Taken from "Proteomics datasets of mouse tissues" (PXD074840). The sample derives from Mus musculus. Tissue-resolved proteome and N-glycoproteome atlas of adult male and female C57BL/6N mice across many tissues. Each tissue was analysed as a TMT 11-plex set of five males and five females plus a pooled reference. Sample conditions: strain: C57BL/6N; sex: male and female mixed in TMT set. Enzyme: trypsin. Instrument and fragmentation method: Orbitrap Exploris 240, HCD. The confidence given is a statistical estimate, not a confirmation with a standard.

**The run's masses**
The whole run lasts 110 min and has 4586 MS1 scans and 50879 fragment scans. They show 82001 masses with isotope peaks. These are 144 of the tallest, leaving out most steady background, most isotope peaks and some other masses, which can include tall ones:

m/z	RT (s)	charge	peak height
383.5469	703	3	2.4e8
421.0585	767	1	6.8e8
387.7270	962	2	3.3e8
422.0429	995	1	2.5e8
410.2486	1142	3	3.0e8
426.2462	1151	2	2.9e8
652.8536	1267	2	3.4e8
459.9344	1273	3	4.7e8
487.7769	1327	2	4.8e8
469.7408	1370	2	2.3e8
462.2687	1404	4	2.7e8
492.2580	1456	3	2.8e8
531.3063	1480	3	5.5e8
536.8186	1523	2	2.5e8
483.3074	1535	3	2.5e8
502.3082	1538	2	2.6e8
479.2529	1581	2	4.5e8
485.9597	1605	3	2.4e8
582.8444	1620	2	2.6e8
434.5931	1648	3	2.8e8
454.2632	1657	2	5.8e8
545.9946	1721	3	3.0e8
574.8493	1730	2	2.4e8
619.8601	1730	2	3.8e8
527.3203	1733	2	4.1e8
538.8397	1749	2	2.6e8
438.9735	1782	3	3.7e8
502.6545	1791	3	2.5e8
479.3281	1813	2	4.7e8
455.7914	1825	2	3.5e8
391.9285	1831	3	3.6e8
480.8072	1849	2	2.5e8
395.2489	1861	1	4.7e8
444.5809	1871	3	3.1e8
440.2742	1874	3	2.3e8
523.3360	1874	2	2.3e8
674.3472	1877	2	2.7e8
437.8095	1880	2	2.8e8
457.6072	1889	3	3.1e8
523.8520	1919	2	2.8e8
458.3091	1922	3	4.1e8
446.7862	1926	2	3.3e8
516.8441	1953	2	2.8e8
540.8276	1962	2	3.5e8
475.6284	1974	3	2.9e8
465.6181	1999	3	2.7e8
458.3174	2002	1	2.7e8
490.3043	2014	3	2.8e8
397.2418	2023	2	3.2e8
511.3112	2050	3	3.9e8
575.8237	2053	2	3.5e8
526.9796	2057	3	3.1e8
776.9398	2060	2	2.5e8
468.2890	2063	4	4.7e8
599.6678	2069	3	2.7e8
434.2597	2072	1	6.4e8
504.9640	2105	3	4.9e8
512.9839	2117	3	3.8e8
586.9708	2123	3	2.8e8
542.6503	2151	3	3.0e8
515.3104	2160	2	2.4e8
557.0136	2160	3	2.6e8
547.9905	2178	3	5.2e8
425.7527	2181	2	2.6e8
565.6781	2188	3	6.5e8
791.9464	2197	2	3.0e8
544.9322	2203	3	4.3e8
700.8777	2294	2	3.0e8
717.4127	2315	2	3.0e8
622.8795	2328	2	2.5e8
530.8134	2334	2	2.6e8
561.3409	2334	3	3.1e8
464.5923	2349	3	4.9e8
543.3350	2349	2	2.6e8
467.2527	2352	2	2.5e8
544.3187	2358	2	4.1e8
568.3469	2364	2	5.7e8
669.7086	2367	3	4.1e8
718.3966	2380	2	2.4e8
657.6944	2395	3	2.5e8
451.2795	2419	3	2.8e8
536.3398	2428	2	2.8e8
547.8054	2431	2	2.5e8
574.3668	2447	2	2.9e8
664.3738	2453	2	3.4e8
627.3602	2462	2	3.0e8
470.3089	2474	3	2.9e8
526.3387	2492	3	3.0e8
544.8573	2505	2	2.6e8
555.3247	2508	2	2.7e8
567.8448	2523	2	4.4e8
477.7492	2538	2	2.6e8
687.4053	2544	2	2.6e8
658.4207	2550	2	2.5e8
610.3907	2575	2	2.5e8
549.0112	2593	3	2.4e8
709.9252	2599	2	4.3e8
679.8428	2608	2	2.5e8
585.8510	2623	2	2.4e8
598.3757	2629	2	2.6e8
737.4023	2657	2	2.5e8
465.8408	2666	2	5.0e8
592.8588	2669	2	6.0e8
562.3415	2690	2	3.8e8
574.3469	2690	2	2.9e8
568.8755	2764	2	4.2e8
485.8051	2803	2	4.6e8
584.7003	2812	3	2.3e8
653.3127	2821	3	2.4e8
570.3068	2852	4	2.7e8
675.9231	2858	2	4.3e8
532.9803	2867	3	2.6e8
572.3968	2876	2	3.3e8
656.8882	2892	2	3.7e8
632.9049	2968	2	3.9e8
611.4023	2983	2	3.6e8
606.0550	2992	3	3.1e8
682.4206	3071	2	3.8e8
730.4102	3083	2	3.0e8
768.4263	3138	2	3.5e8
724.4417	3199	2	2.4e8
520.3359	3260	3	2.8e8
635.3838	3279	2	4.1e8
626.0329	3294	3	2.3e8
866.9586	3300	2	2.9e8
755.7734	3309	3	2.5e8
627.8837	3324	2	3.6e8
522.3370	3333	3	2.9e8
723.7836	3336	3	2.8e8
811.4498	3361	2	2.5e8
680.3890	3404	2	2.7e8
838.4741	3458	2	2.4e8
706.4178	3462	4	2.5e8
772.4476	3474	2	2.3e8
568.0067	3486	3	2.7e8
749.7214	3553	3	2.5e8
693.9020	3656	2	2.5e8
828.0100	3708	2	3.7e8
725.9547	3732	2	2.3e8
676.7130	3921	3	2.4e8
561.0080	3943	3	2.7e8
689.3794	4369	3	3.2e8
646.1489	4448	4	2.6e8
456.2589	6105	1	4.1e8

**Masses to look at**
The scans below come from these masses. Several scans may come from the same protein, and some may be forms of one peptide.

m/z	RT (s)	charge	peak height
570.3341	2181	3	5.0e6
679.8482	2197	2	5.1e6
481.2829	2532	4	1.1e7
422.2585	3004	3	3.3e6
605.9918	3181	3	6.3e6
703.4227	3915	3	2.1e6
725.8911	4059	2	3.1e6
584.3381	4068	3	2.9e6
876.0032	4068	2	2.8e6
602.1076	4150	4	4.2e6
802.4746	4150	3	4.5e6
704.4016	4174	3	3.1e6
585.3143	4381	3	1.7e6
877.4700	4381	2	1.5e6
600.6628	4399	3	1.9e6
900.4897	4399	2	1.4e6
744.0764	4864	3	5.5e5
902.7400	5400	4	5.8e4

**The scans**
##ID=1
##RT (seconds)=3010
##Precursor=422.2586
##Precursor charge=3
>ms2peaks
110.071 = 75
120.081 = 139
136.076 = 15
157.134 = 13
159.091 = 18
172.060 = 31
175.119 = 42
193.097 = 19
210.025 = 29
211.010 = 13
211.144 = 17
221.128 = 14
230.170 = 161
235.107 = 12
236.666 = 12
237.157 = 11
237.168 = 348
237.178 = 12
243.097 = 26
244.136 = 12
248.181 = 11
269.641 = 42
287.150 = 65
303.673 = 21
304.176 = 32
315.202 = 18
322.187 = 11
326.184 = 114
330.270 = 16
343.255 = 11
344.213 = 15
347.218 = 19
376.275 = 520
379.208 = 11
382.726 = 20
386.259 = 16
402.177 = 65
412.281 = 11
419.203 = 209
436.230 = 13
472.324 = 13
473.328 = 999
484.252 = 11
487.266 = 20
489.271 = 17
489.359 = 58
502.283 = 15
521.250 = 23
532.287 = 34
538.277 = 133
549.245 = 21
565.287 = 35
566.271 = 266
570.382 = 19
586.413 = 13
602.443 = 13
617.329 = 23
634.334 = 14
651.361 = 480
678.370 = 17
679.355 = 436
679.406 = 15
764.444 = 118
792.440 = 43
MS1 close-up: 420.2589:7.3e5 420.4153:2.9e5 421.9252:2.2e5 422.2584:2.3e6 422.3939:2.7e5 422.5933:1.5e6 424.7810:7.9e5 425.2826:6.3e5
Ranking:
1) FRDFLLPK[+229.1629] (99%)
Protein: Cytochrome P450 2A5 (Cyp2a5, P20852) (or a close relative)
Marked peaks: 120.08 = F immonium; 211.14 = internal LP; 230.17 = cleaved tag; 237.17 = y2(2+); 287.15 = b2-NH3; 304.18 = b2; 376.28 = y1; 402.18 = b3-NH3; 419.20 = b3; 473.33 = y2; 489.27 = internal DFLL; 532.29 = internal RDFL; 538.28 = a4; 549.25 = b4-NH3; 566.27 = b4; 586.41 = y3; 651.36 = a5; 679.36 = b5; 764.44 = a6; 792.44 = b6

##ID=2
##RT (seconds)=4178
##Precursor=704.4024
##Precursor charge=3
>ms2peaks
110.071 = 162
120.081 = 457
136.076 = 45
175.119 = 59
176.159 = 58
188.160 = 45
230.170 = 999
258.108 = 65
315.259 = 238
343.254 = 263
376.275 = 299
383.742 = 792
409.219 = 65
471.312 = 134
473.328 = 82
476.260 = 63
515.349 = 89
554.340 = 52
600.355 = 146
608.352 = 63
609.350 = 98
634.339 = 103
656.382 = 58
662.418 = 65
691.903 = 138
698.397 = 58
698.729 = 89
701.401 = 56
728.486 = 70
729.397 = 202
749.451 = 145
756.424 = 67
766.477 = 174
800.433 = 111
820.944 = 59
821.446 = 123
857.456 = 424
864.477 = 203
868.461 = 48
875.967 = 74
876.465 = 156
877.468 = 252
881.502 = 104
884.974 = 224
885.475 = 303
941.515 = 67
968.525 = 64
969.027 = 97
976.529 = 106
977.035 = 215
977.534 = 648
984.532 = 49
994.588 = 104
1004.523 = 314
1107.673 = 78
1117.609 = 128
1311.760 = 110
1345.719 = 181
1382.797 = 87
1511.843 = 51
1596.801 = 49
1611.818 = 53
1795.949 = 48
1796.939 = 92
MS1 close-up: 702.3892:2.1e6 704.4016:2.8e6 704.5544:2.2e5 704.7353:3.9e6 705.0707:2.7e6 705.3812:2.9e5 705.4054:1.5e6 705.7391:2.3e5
Ranking:
1) [+229.1629]-IQEEAGFLIDSFRK[+229.1629] (99%)
Protein: Cytochrome P450 2A5 (Cyp2a5, P20852) (or a close relative)
Marked peaks: 120.08 = F immonium; 230.17 = cleaved tag; 258.11 = internal QE; 315.26 = a1; 343.25 = b1; 376.28 = y1; 383.74 = y4(2+); 471.31 = b2; 515.35 = y2-NH3; 554.34 = y7(2+); 600.36 = b3; 656.38 = y9(2+); 662.42 = y3-NH3; 691.90 = y10(2+); 698.40 = prec-H2O(3+); 698.73 = prec-NH3(3+); 701.40 = a4; 729.40 = b4; 749.45 = y4-NH3; 756.42 = y11(2+); 766.48 = y4; 800.43 = b5; 820.94 = y12(2+); 857.46 = b6; 864.48 = y5-NH3; 868.46 = b13(2+); 875.97 = y13-H2O(2+); 876.47 = y13-NH3(2+); 881.50 = y5; 884.97 = y13(2+); 885.48 = y13(2+) iso1; 976.53 = a7; 994.59 = y6; 1004.52 = b7; 1107.67 = y7; 1117.61 = b8; 1311.76 = y9; 1345.72 = b10; 1382.80 = y10; 1511.84 = y11

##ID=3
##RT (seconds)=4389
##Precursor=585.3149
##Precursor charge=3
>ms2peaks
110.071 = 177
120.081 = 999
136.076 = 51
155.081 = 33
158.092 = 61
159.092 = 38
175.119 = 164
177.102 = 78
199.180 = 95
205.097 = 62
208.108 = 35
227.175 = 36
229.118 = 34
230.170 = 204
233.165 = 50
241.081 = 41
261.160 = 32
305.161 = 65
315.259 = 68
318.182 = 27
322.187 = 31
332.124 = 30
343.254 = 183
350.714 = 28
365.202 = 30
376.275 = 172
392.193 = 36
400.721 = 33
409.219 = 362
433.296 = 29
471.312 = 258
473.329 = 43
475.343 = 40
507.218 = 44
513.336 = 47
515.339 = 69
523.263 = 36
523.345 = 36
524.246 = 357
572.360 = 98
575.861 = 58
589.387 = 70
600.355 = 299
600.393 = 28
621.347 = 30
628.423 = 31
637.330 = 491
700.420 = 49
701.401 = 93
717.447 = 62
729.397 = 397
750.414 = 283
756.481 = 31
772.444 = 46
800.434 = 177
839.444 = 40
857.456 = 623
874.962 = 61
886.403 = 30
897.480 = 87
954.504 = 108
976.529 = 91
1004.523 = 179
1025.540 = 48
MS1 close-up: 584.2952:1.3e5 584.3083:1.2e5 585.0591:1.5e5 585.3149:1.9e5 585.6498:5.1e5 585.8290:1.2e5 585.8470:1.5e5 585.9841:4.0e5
Against scan 2, the neutral mass is about 357.26 Da lighter. Recurring here: scan 2's b1, b2, b3, b4, b5, b6 and b7. Shifted by that mass: that scan's y4 to 409.22 (y3 here), y5 to 524.25 (y4 here), y6 to 637.33 (y5 here), y7 to 750.41 (y6 here), y9 to 954.50 (y8 here).
Ranking:
1) [+229.1629]-IQEEAGFLIDSFR (99%)
Protein: Cytochrome P450 2A5 (Cyp2a5, P20852) (or a close relative)
Marked peaks: 120.08 = F immonium; 158.09 = y1-NH3; 175.12 = y1; 177.10 = internal GF-CO; 199.18 = internal LI-CO; 205.10 = internal GF; 227.18 = internal LI; 229.12 = internal ID; 230.17 = cleaved tag; 233.17 = internal FL-CO; 261.16 = internal FL; 305.16 = y2-NH3; 315.26 = a1; 318.18 = internal GFL; 322.19 = y2; 343.25 = b1; 392.19 = y3-NH3; 409.22 = y3; 471.31 = b2; 507.22 = y4-NH3; 524.25 = y4; 572.36 = a3; 600.36 = b3; 637.33 = y5; 701.40 = a4; 729.40 = b4; 750.41 = y6; 772.44 = a5; 800.43 = b5; 839.44 = b6-H2O; 857.46 = b6; 897.48 = y7; 954.50 = y8; 976.53 = a7; 1004.52 = b7; 1025.54 = y9

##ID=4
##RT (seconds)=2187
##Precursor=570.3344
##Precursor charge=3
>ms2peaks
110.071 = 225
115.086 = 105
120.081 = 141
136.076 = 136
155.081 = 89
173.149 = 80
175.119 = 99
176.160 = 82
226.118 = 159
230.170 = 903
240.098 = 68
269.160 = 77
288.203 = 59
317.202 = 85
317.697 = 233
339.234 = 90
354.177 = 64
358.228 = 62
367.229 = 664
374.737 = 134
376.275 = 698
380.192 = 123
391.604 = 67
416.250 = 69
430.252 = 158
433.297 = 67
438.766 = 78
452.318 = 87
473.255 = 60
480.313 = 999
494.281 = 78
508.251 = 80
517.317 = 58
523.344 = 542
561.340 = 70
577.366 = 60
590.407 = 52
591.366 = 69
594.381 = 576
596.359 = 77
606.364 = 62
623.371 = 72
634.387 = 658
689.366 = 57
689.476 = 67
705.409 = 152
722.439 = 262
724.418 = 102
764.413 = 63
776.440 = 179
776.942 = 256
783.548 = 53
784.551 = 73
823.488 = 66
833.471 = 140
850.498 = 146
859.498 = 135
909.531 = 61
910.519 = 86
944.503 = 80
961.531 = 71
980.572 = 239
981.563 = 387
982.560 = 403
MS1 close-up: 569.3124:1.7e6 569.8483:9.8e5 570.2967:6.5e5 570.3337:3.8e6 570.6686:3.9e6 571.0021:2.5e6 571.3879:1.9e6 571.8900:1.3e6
Ranking:
1) [+229.1629]-HLPGPQQQAFK[+229.1629] (99%)
Protein: Cytochrome P450 2A5 (Cyp2a5, P20852) (or a close relative)
Marked peaks: 110.07 = H immonium; 120.08 = F immonium; 155.08 = internal PG; 226.12 = internal PQ; 230.17 = cleaved tag; 317.70 = b4(2+); 339.23 = a1; 354.18 = internal PQQ; 367.23 = b1; 376.28 = y1; 380.19 = internal PGPQ; 430.25 = b6(2+); 452.32 = a2; 480.31 = b2; 494.28 = b7(2+); 508.25 = internal PGPQQ; 523.34 = y2; 577.37 = b3; 594.38 = y3; 634.39 = b4; 705.41 = y4-NH3; 722.44 = y4; 833.47 = y5-NH3; 850.50 = y5; 859.50 = b6; 961.53 = y6-NH3

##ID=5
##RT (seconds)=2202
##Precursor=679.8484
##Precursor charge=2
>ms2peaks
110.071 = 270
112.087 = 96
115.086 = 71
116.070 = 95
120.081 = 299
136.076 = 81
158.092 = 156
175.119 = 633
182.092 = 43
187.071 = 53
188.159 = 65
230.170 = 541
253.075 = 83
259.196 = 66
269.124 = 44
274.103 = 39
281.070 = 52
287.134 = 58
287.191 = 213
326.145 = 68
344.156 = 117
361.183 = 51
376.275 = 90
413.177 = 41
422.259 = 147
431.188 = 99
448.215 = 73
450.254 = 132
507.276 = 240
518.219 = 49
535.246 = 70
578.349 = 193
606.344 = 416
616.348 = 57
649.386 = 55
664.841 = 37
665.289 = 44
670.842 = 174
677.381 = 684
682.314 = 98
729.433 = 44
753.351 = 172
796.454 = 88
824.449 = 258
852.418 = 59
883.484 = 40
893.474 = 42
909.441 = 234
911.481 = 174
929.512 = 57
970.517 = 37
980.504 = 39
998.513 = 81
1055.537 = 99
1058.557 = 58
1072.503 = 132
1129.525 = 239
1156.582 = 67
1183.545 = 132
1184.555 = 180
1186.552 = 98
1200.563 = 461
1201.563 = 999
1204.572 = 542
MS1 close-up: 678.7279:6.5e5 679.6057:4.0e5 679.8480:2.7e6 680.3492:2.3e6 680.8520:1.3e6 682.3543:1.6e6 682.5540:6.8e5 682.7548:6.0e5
Ranking:
1) [+229.1629]-GYGVAFSSGER (99%)
Protein: a variant or close relative of Cytochrome P450 2A5 (Cyp2a5, P20852)
Marked peaks: 112.09 = R-NH3 immonium; 120.08 = F immonium; 136.08 = Y immonium; 158.09 = y1-NH3; 175.12 = y1; 187.07 = internal GE; 230.17 = cleaved tag; 259.20 = a1; 274.10 = internal SGE; 287.13 = y2-NH3; 287.19 = b1; 344.16 = y3-NH3; 361.18 = y3; 422.26 = a2; 431.19 = y4-NH3; 448.22 = y4; 450.25 = b2; 507.28 = b3; 518.22 = y5-NH3; 535.25 = y5; 578.35 = a4; 606.34 = b4; 649.39 = a5; 665.29 = y6-NH3; 670.84 = prec-H2O(2+); 677.38 = b5; 682.31 = y6; 753.35 = y7; 796.45 = a6; 824.45 = b6; 852.42 = y8; 883.48 = a7; 893.47 = b7-H2O; 909.44 = y9; 911.48 = b7; 970.52 = a8; 980.50 = b8-H2O; 998.51 = b8; 1055.54 = b9; 1072.50 = y10

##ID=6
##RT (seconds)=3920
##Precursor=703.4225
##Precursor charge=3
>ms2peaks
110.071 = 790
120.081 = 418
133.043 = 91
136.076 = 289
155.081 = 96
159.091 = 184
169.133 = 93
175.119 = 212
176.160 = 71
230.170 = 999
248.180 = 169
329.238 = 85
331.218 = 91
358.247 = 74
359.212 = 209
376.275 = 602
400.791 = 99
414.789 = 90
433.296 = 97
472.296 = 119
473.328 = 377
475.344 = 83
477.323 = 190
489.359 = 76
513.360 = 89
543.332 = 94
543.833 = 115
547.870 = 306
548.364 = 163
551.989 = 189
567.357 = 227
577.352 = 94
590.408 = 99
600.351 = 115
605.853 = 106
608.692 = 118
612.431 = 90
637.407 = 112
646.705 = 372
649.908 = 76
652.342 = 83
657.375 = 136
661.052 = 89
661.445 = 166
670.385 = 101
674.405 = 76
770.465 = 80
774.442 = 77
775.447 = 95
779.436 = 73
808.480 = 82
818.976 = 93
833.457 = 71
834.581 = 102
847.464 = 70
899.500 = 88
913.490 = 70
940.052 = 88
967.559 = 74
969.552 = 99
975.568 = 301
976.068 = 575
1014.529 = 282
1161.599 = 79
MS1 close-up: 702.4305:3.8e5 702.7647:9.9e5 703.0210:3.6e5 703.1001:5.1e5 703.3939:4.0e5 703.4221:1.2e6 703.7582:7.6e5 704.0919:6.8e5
Ranking:
1) [+229.1629]-ELQGLEDFITK[+229.1629]K[+229.1629] (98%)
Protein: Cytochrome P450 2A5 (Cyp2a5, P20852) (or a close relative)
Marked peaks: 120.08 = F immonium; 230.17 = cleaved tag; 331.22 = a1; 359.21 = b1; 376.28 = y1; 472.30 = b2; 547.87 = y5(2+); 600.35 = b3; 657.38 = b4; 770.47 = b5; 834.58 = y3; 899.50 = b6; 1014.53 = b7; 1161.60 = b8

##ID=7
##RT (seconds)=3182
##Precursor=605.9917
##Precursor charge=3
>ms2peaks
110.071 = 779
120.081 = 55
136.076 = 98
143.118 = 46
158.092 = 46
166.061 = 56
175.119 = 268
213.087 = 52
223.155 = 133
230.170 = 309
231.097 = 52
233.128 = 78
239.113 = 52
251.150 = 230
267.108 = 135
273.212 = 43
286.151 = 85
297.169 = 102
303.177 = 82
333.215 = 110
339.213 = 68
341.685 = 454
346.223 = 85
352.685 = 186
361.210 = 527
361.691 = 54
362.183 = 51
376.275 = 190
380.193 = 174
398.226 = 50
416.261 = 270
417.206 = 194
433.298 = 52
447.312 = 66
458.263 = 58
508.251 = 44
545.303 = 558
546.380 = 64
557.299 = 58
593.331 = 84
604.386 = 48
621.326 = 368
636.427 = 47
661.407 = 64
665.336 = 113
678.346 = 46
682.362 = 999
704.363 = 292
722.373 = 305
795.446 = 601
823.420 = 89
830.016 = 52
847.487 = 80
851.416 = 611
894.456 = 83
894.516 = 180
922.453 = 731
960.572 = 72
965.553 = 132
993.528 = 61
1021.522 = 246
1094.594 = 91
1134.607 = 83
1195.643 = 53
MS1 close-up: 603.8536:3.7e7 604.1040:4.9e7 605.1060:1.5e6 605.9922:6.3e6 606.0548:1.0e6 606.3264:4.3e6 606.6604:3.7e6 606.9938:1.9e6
Ranking:
1) [+229.1629]-MPYTEAVIHEIQR (99%)
Protein: Cytochrome P450 2A5 (Cyp2a5, P20852) (or a close relative)
Marked peaks: 110.07 = H immonium; 136.08 = Y immonium; 158.09 = y1-NH3; 175.12 = y1; 213.09 = internal TE-H2O; 223.16 = internal IH-CO; 230.17 = cleaved tag; 231.10 = internal TE; 239.11 = internal HE-CO; 251.15 = internal IH; 267.11 = internal HE; 286.15 = y2-NH3; 303.18 = y2; 333.22 = a1; 341.69 = y5(2+); 361.21 = b1; 362.18 = internal IHE-H2O; 380.19 = internal IHE; 398.23 = y6(2+); 416.26 = y3; 458.26 = b2; 508.25 = internal HEIQ; 545.30 = y4; 593.33 = a3; 621.33 = b3; 665.34 = y5-NH3; 682.36 = y5; 704.36 = b4-H2O; 722.37 = b4; 795.45 = y6; 823.42 = a5; 851.42 = b5; 894.46 = a6; 894.52 = y7; 922.45 = b6; 965.55 = y8; 993.53 = a7; 1021.52 = b7; 1094.59 = y9; 1134.61 = b8; 1195.64 = y10

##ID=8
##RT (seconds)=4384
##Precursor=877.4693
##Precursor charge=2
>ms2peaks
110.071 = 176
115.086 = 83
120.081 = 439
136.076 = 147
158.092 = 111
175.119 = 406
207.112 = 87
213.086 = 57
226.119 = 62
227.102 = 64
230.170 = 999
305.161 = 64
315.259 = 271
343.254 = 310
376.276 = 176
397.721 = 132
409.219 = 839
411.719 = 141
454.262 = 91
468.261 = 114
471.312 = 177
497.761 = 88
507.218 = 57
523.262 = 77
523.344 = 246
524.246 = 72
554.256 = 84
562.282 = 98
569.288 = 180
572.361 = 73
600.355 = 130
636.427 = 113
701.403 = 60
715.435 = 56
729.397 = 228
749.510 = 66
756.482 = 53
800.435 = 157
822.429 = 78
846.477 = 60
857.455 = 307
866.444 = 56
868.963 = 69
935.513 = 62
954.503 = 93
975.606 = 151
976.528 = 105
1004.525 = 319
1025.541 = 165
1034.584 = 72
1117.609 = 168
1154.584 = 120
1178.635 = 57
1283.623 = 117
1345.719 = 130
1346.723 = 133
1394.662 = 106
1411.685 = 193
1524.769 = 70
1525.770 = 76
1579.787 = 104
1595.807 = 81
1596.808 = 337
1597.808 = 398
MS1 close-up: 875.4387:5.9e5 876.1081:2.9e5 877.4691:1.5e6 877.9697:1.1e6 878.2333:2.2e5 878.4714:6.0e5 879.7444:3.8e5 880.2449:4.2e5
The same neutral mass as scan 3, in a different charge state and at about the same time. Recurring here: that scan's b5, b6, b7, y1, y3, y4, y8 and y9.
Ranking:
1) [+229.1629]-IQEEAGFLIDSFR (99%)
Protein: Cytochrome P450 2A5 (Cyp2a5, P20852) (or a close relative)
Marked peaks: 120.08 = F immonium; 158.09 = y1-NH3; 175.12 = y1; 230.17 = cleaved tag; 305.16 = y2-NH3; 315.26 = a1; 343.25 = b1; 409.22 = y3; 471.31 = b2; 507.22 = y4-NH3; 524.25 = y4; 569.29 = y10-NH3(2+); 572.36 = a3; 600.36 = b3; 701.40 = a4; 729.40 = b4; 800.44 = b5; 857.46 = b6; 868.96 = prec-NH3(2+); 954.50 = y8; 976.53 = a7; 1004.53 = b7; 1025.54 = y9; 1117.61 = b8; 1154.58 = y10; 1283.62 = y11; 1345.72 = b10; 1346.72 = b10 iso1; 1394.66 = y12-NH3; 1411.69 = y12

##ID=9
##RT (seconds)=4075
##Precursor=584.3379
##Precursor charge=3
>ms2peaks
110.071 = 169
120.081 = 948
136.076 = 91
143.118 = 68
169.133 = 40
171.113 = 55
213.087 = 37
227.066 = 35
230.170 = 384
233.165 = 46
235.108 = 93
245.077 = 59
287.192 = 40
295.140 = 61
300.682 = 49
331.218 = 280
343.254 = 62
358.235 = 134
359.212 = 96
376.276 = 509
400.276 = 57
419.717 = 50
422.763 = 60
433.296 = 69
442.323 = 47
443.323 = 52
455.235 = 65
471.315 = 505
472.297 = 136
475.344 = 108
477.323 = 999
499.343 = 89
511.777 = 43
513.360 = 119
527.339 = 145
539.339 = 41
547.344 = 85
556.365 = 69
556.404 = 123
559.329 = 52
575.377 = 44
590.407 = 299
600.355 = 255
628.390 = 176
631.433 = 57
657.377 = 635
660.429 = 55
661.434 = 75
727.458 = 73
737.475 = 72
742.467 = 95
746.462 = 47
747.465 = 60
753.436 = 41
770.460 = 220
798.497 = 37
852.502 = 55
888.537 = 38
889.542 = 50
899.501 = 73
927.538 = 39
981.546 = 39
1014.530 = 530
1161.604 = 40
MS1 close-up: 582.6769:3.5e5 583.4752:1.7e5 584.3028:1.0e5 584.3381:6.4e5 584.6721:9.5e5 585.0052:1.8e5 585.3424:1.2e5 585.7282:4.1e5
Compared with scan 6, the neutral mass is about 357.25 Da lighter. The peaks in common include scan 6's b2, b3, b4, b5, b6, b7, b8 and y1. Moved by the same mass: scan 6's y3 to 477.32 (y2 here).
Ranking:
1) [+229.1629]-ELQGLEDFITK[+229.1629] (99%)
Protein: Cytochrome P450 2A5 (Cyp2a5, P20852) (or a close relative)
Marked peaks: 120.08 = F immonium; 143.12 = internal GL-CO; 171.11 = internal GL; 227.07 = internal ED-H2O; 230.17 = cleaved tag; 245.08 = internal ED; 287.19 = y3-NH3(2+); 331.22 = a1; 359.21 = b1; 376.28 = y1; 472.30 = b2; 477.32 = y2; 590.41 = y3; 600.36 = b3; 657.38 = b4; 737.48 = y4; 742.47 = a5; 753.44 = b5-NH3; 770.46 = b5; 852.50 = y5; 899.50 = b6; 981.55 = y6; 1014.53 = b7; 1161.60 = b8

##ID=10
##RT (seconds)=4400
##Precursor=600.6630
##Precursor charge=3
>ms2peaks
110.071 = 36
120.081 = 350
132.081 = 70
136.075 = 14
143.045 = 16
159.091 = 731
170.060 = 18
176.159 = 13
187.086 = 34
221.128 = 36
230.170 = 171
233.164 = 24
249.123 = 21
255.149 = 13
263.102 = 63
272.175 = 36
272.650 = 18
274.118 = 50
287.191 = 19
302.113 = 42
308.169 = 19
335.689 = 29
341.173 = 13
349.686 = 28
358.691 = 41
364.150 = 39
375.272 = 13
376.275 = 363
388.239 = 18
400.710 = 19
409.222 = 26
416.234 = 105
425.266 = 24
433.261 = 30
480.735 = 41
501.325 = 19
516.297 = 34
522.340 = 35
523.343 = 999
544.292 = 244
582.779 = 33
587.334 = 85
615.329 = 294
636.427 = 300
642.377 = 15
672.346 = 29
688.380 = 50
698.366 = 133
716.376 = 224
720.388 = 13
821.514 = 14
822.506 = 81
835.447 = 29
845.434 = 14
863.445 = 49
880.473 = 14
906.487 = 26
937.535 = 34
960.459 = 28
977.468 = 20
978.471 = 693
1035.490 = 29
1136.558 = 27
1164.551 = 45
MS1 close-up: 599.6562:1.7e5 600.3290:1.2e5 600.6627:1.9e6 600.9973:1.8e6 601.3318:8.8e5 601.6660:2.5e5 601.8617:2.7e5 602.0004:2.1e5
Ranking:
1) [+229.1629]-GEQATFDWLFK[+229.1629] (99%)
Protein: Cytochrome P450 2A5 (Cyp2a5, P20852) (or a close relative)
Marked peaks: 120.08 = F immonium; 159.09 = W immonium; 221.13 = internal TF-CO; 230.17 = cleaved tag; 249.12 = internal TF; 263.10 = internal FD; 274.12 = internal DW-CO; 287.19 = b1; 302.11 = internal DW; 364.15 = internal TFD; 376.28 = y1; 388.24 = a2; 416.23 = b2; 516.30 = a3; 523.34 = y2; 544.29 = b3; 587.33 = a4; 615.33 = b4; 636.43 = y3; 688.38 = a5; 698.37 = b5-H2O; 716.38 = b5; 822.51 = y4; 835.45 = a6; 845.43 = b6-H2O; 863.45 = b6; 937.54 = y5; 960.46 = b7-H2O; 978.47 = b7; 1136.56 = a8; 1164.55 = b8

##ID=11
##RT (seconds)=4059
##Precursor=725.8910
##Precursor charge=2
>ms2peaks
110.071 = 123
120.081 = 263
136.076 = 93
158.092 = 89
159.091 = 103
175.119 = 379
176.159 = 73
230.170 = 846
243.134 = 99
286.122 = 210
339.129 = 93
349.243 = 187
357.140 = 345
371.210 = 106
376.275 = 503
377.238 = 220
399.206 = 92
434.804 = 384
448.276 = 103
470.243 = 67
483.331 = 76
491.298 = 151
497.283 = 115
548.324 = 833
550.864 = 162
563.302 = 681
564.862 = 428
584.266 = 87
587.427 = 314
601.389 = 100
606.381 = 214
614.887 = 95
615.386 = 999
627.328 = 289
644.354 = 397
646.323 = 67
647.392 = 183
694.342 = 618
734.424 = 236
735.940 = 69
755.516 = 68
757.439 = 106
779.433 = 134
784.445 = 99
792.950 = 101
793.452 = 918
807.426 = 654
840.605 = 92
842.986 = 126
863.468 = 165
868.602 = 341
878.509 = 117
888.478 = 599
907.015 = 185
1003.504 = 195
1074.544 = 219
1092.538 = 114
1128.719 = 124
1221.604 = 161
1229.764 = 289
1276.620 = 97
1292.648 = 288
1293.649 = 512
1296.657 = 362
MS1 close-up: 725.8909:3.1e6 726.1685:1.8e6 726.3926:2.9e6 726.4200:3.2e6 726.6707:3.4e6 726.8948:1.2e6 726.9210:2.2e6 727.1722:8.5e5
Ranking:
1) [+229.1629]-FADMIPMGLAR (99%)
Protein: Cytochrome P450 2A5 (Cyp2a5, P20852)
Marked peaks: 120.08 = F immonium; 158.09 = y1-NH3; 175.12 = y1; 230.17 = cleaved tag; 286.12 = internal PMG; 349.24 = a1; 377.24 = b1; 399.21 = internal IPMG; 448.28 = b2; 470.24 = internal PMGLA; 563.30 = b3; 627.33 = y6-NH3; 644.35 = y6; 694.34 = b4; 757.44 = y7; 779.43 = a5; 807.43 = b5; 888.48 = y8; 1003.50 = y9; 1074.54 = y10; 1092.54 = b8
Another precursor seems to contribute: [+229.1629]-K[+229.1629]PALPYTPGSDVAGIIESVGDK[+229.1629] (4+), giving 376.28 = y1; 491.30 = y2; 548.32 = y3; 647.39 = y4; 734.42 = y5; 755.52 = b3; 863.47 = y6; 868.60 = b4; 1128.72 = b6; 1229.76 = b7

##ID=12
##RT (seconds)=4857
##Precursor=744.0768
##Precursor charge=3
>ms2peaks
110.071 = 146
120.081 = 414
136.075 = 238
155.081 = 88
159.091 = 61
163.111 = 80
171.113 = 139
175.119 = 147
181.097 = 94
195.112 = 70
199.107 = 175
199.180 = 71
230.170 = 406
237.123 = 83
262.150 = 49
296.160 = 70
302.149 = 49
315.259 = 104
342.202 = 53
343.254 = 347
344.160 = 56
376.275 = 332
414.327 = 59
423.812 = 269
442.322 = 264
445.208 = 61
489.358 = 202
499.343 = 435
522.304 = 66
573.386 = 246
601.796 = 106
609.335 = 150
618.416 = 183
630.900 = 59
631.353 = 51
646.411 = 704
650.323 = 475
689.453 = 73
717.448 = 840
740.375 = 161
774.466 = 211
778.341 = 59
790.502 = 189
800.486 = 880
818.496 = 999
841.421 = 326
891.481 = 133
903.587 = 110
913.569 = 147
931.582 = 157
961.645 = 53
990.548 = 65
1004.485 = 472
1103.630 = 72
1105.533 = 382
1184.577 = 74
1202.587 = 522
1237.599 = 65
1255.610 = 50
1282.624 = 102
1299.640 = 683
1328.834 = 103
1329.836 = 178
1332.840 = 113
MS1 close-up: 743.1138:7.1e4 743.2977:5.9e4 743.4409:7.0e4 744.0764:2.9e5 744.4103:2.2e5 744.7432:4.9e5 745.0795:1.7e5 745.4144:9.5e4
Ranking:
1) [+229.1629]-LVGFATIPPTYTMSFLSR (99%)
Protein: Cytochrome P450 2A5 (Cyp2a5, P20852)
Marked peaks: 120.08 = F immonium; 136.08 = Y immonium; 171.11 = internal PT-CO; 175.12 = y1; 181.10 = internal PT-H2O; 195.11 = internal PP; 199.11 = internal PT; 230.17 = cleaved tag; 262.15 = y2; 296.16 = internal PPT; 315.26 = a1; 343.25 = b1; 414.33 = a2; 442.32 = b2; 499.34 = b3; 522.30 = y4; 601.80 = y10(2+); 609.34 = y5; 618.42 = a4; 646.41 = b4; 650.32 = y11(2+); 689.45 = a5; 717.45 = b5; 740.38 = y6; 790.50 = a6; 800.49 = b6-H2O; 818.50 = b6; 841.42 = y7; 903.59 = a7; 913.57 = b7-H2O; 931.58 = b7; 1004.49 = y8; 1105.53 = y9; 1184.58 = y10-H2O; 1202.59 = y10; 1299.64 = y11

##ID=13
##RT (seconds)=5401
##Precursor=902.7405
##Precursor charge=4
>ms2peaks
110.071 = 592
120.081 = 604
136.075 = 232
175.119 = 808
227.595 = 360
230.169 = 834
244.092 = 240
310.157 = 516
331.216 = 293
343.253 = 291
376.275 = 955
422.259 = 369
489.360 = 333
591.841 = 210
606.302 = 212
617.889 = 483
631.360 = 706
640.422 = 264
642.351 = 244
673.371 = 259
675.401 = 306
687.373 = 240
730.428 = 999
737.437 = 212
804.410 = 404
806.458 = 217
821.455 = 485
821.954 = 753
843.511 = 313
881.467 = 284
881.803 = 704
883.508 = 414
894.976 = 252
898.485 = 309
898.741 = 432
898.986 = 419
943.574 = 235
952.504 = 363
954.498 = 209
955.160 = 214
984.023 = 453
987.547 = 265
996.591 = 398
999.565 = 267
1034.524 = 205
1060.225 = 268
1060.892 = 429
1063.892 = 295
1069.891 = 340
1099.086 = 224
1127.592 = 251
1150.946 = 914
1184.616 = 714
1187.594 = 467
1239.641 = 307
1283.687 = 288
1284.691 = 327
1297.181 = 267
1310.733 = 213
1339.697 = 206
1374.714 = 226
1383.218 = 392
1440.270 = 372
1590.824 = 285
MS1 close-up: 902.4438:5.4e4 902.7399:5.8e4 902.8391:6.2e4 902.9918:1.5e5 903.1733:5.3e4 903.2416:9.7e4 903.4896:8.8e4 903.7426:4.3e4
Ranking:
1) [+229.1629]-TVSNVISSIVFGDRFDYEDK[+229.1629]EFLSLLR (99%)
Protein: Cytochrome P450 2A5 (Cyp2a5, P20852) (or a close relative)
Marked peaks: 120.08 = F immonium; 136.08 = Y immonium; 175.12 = y1; 230.17 = cleaved tag; 331.22 = b1; 617.89 = y8(2+); 631.36 = b4; 675.40 = y9(2+); 687.37 = y14(3+); 730.43 = b5; 821.46 = y11(2+); 821.95 = y11(2+) iso1; 843.51 = b6; 898.49 = prec-NH3(4+); 898.74 = prec-NH3(4+) iso1; 898.99 = prec-NH3(4+) iso2; 952.50 = y13(2+); 984.02 = b16(2+); 999.57 = b8-H2O; 1060.23 = y25(3+); 1069.89 = b24(3+); 1187.59 = b19(2+); 1239.64 = y18(2+); 1339.70 = y20(2+); 1374.71 = y21-NH3(2+); 1383.22 = y21(2+)

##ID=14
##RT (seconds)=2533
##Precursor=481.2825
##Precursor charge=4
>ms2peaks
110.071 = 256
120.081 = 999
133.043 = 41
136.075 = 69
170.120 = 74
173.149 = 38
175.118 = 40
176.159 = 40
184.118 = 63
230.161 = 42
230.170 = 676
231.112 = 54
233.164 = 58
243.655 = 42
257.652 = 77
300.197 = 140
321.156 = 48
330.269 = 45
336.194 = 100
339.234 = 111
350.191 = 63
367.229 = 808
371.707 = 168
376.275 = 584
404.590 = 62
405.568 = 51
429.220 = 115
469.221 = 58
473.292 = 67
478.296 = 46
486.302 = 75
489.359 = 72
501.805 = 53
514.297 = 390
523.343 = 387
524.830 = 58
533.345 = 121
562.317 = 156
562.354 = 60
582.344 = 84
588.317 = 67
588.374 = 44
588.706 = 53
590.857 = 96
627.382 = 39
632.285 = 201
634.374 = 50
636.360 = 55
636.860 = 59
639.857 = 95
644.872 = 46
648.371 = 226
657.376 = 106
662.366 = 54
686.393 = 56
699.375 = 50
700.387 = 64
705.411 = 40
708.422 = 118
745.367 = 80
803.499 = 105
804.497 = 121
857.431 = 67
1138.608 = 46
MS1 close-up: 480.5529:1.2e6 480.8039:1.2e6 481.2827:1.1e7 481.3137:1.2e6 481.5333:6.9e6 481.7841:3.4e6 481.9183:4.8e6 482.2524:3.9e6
Ranking:
1) [+229.1629]-HFLDDK[+229.1629]GQFK[+229.1629] (99%)
Protein: Cytochrome P450 2A5 (Cyp2a5, P20852) (or a close relative)
Marked peaks: 110.07 = H immonium; 120.08 = F immonium; 184.12 = b1(2+); 230.17 = cleaved tag; 257.65 = b2(2+); 339.23 = a1; 367.23 = b1; 371.71 = b4(2+); 376.28 = y1; 405.57 = b6(3+); 429.22 = b5(2+); 473.29 = internal DK[+229.1629]; 486.30 = a2; 514.30 = b2; 523.34 = y2; 524.83 = y5-NH3(2+); 533.35 = y5(2+); 582.34 = y6-NH3(2+); 588.32 = internal DDK[+229.1629]; 590.86 = y6(2+); 627.38 = b3; 634.37 = y3-NH3; 636.36 = b7(2+); 636.86 = b7(2+) iso1; 639.86 = y7-NH3(2+); 648.37 = y7(2+); 700.39 = b8(2+); 708.42 = y4; 857.43 = b5
Another precursor seems to contribute: [+229.1629]-QFGHIYMYR (3+), giving 175.12 = y1; 469.22 = y3; 562.32 = b3; 632.29 = y4; 699.38 = b4; 745.37 = y5

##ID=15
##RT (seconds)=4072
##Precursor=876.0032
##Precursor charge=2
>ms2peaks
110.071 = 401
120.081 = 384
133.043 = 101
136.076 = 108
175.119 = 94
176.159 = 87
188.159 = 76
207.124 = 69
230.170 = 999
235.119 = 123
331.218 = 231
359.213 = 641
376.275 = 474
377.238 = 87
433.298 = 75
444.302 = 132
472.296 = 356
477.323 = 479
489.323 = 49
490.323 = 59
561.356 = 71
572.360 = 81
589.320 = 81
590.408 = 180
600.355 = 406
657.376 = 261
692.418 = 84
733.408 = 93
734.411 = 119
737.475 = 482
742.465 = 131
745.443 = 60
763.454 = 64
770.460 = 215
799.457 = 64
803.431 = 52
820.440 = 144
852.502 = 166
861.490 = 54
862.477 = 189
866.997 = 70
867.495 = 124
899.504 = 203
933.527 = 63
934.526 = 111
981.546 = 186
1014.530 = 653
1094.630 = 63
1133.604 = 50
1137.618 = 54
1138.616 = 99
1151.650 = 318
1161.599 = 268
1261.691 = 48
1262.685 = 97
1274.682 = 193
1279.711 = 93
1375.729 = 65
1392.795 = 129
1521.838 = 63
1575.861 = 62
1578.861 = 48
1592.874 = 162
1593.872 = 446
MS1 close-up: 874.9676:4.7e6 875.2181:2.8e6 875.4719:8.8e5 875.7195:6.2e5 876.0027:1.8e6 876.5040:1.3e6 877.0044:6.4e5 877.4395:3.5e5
The same neutral mass as scan 9, at another charge and at about the same time. Shared peaks include scan 9's b7, b8, y1, y2, y3, y4, y5 and y6.
Ranking:
1) [+229.1629]-ELQGLEDFITK[+229.1629] (99%)
Protein: Cytochrome P450 2A5 (Cyp2a5, P20852) (or a close relative)
Marked peaks: 120.08 = F immonium; 230.17 = cleaved tag; 331.22 = a1; 359.21 = b1; 376.28 = y1; 444.30 = a2; 472.30 = b2; 477.32 = y2; 572.36 = a3; 590.41 = y3; 600.36 = b3; 657.38 = b4; 737.48 = y4; 742.47 = a5; 770.46 = b5; 852.50 = y5; 867.00 = prec-H2O(2+); 867.50 = prec-NH3(2+); 899.50 = b6; 981.55 = y6; 1014.53 = b7; 1094.63 = y7; 1133.60 = a8; 1151.65 = y8; 1161.60 = b8; 1261.69 = y9-H2O; 1262.69 = y9-NH3; 1274.68 = b9; 1279.71 = y9; 1375.73 = b10; 1392.80 = y10

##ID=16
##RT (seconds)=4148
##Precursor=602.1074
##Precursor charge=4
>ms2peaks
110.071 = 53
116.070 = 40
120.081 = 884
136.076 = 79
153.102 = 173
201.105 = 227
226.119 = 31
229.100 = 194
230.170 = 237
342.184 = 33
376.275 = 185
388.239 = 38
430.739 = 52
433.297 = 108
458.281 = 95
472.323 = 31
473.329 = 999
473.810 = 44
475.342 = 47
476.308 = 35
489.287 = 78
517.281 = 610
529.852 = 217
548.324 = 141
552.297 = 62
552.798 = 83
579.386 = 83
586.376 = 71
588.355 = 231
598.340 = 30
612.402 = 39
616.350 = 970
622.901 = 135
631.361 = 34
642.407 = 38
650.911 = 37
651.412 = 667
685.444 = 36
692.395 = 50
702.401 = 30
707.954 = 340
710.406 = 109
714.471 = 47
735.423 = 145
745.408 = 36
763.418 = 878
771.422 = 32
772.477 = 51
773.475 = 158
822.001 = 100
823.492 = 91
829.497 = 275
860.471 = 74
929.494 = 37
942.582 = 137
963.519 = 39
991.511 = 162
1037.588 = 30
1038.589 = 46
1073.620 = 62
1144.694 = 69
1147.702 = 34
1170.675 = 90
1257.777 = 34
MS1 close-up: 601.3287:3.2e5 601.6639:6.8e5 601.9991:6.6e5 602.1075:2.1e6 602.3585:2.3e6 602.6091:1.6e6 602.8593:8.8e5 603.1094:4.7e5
Ranking:
1) [+229.1629]-GTEVFPMLGSVLK[+229.1629]DPK[+229.1629] (99%)
Protein: Cytochrome P450 2A5 (Cyp2a5, P20852) (or a close relative)
Marked peaks: 120.08 = F immonium; 201.11 = internal PM-CO; 229.10 = internal PM; 230.17 = cleaved tag; 342.18 = internal PML; 376.28 = y1; 388.24 = b2; 473.33 = y2; 489.29 = a3; 517.28 = b3; 529.85 = y5(2+); 579.39 = y6(2+); 586.38 = internal LK[+229.1629]D; 588.36 = y3; 598.34 = b4-H2O; 616.35 = b4; 622.90 = y7(2+); 642.41 = y8-H2O(2+); 651.41 = y8(2+); 685.44 = internal VLK[+229.1629]D; 707.95 = y9(2+); 735.42 = a5; 745.41 = b5-H2O; 763.42 = b5; 773.48 = y10(2+); 822.00 = y11(2+); 860.47 = b6; 963.52 = a7; 991.51 = b7

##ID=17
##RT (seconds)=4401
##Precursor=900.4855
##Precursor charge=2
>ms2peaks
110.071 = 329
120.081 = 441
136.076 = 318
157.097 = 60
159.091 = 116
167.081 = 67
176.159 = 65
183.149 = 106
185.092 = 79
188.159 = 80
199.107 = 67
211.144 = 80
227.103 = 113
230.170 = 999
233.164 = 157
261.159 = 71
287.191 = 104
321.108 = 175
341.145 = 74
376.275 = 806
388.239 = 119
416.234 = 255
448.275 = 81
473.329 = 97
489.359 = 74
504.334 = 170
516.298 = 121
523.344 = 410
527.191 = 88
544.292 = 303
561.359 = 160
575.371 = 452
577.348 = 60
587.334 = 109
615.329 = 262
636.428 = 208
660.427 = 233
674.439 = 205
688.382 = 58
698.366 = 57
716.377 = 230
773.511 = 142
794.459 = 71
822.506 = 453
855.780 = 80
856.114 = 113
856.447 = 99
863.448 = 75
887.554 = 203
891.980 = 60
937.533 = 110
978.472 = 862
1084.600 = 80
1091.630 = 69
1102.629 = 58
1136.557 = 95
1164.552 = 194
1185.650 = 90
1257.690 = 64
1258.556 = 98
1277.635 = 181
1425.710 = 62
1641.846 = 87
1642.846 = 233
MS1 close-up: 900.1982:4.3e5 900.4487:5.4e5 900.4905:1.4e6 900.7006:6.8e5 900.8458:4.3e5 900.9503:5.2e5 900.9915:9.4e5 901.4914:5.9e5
Same neutral mass as scan 10, at another charge and at about the same time. The peaks in common include scan 10's b6, b7, b8, y1, y2, y3, y4 and y5.
Ranking:
1) [+229.1629]-GEQATFDWLFK[+229.1629] (90%)
Protein: Cytochrome P450 2A5 (Cyp2a5, P20852) (or a close relative)
Marked peaks: 120.08 = F immonium; 159.09 = W immonium; 230.17 = cleaved tag; 233.16 = internal LF-CO; 261.16 = internal LF; 287.19 = b1; 376.28 = y1; 388.24 = a2; 416.23 = b2; 516.30 = a3; 523.34 = y2; 544.29 = b3; 587.33 = a4; 615.33 = b4; 636.43 = y3; 688.38 = a5; 698.37 = b5-H2O; 716.38 = b5; 822.51 = y4; 863.45 = b6; 891.98 = prec-NH3(2+); 937.53 = y5; 978.47 = b7; 1084.60 = y6; 1136.56 = a8; 1164.55 = b8; 1185.65 = y7; 1277.64 = b9
Another precursor seems to contribute: [+229.1629]-AFIVLNPEFLSHDQEQLIK[+229.1629] (3+), giving 448.28 = b2; 489.36 = y2; 561.36 = b3; 660.43 = b4; 773.51 = b5; 887.55 = b6; 1102.63 = y7

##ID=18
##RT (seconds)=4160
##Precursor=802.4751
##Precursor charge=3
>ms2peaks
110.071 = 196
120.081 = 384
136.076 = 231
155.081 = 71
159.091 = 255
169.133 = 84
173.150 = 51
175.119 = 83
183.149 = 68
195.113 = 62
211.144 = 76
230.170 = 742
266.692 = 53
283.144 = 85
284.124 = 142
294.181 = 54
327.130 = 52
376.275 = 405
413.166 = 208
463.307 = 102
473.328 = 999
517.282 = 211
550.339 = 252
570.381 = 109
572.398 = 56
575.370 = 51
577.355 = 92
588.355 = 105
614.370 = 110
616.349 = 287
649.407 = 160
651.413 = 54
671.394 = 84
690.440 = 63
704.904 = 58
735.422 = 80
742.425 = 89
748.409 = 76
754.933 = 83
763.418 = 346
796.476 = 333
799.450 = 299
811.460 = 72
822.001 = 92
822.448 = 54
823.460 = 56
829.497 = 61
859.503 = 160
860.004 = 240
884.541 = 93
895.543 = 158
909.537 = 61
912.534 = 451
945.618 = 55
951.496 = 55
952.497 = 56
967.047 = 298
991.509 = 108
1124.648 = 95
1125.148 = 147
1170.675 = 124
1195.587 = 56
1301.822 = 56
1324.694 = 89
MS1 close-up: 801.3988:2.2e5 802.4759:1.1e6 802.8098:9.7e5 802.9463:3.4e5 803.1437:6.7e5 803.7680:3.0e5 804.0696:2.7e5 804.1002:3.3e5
The same neutral mass as scan 16, at another charge and at about the same time. Shared peaks include that scan's b4, b5, b7, y1, y2, y3, y8(2+) and y11(2+).
Ranking:
1) [+229.1629]-GTEVFPMLGSVLK[+229.1629]DPK[+229.1629] (99%)
Protein: Cytochrome P450 2A5 (Cyp2a5, P20852) (or a close relative)
Marked peaks: 120.08 = F immonium; 230.17 = cleaved tag; 376.28 = y1; 473.33 = y2; 517.28 = b3; 570.38 = y6-H2O(2+); 588.36 = y3; 616.35 = b4; 651.41 = y8(2+); 735.42 = a5; 763.42 = b5; 796.48 = prec-H2O(3+); 822.00 = y11(2+); 895.54 = y12(2+); 909.54 = b13(2+); 945.62 = y4; 967.05 = b14(2+); 991.51 = b7; 1301.82 = y8

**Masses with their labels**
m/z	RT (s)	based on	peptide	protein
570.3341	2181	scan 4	[+229.1629]-HLPGPQQQAFK[+229.1629]	Cyp2a5 (or a close relative)
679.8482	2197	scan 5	[+229.1629]-GYGVAFSSGER	a variant or close relative of Cyp2a5
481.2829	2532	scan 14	[+229.1629]-HFLDDK[+229.1629]GQFK[+229.1629]	Cyp2a5 (or a close relative)
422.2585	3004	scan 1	FRDFLLPK[+229.1629]	Cyp2a5 (or a close relative)
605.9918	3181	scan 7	[+229.1629]-MPYTEAVIHEIQR	Cyp2a5 (or a close relative)
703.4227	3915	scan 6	[+229.1629]-ELQGLEDFITK[+229.1629]K[+229.1629]	Cyp2a5 (or a close relative)
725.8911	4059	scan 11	[+229.1629]-FADMIPMGLAR	Cyp2a5
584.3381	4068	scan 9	[+229.1629]-ELQGLEDFITK[+229.1629]	Cyp2a5 (or a close relative)
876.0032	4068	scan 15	[+229.1629]-ELQGLEDFITK[+229.1629]	Cyp2a5 (or a close relative)
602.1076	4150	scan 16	[+229.1629]-GTEVFPMLGSVLK[+229.1629]DPK[+229.1629]	Cyp2a5 (or a close relative)
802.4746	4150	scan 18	[+229.1629]-GTEVFPMLGSVLK[+229.1629]DPK[+229.1629]	Cyp2a5 (or a close relative)
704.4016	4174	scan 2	[+229.1629]-IQEEAGFLIDSFRK[+229.1629]	Cyp2a5 (or a close relative)
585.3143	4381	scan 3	[+229.1629]-IQEEAGFLIDSFR	Cyp2a5 (or a close relative)
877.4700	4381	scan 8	[+229.1629]-IQEEAGFLIDSFR	Cyp2a5 (or a close relative)
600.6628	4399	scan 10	[+229.1629]-GEQATFDWLFK[+229.1629]	Cyp2a5 (or a close relative)
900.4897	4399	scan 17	[+229.1629]-GEQATFDWLFK[+229.1629]	Cyp2a5 (or a close relative)
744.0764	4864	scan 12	[+229.1629]-LVGFATIPPTYTMSFLSR	Cyp2a5
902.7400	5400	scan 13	[+229.1629]-TVSNVISSIVFGDRFDYEDK[+229.1629]EFLSLLR	Cyp2a5 (or a close relative)

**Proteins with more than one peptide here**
- Scans 1, 2, 3, 4, 5, 6, 7, 8, 9, 10, 11, 12, 13, 14, 15, 16, 17 and 18: 14 peptides of Cytochrome P450 2A5 (Cyp2a5, P20852) or of its close relatives.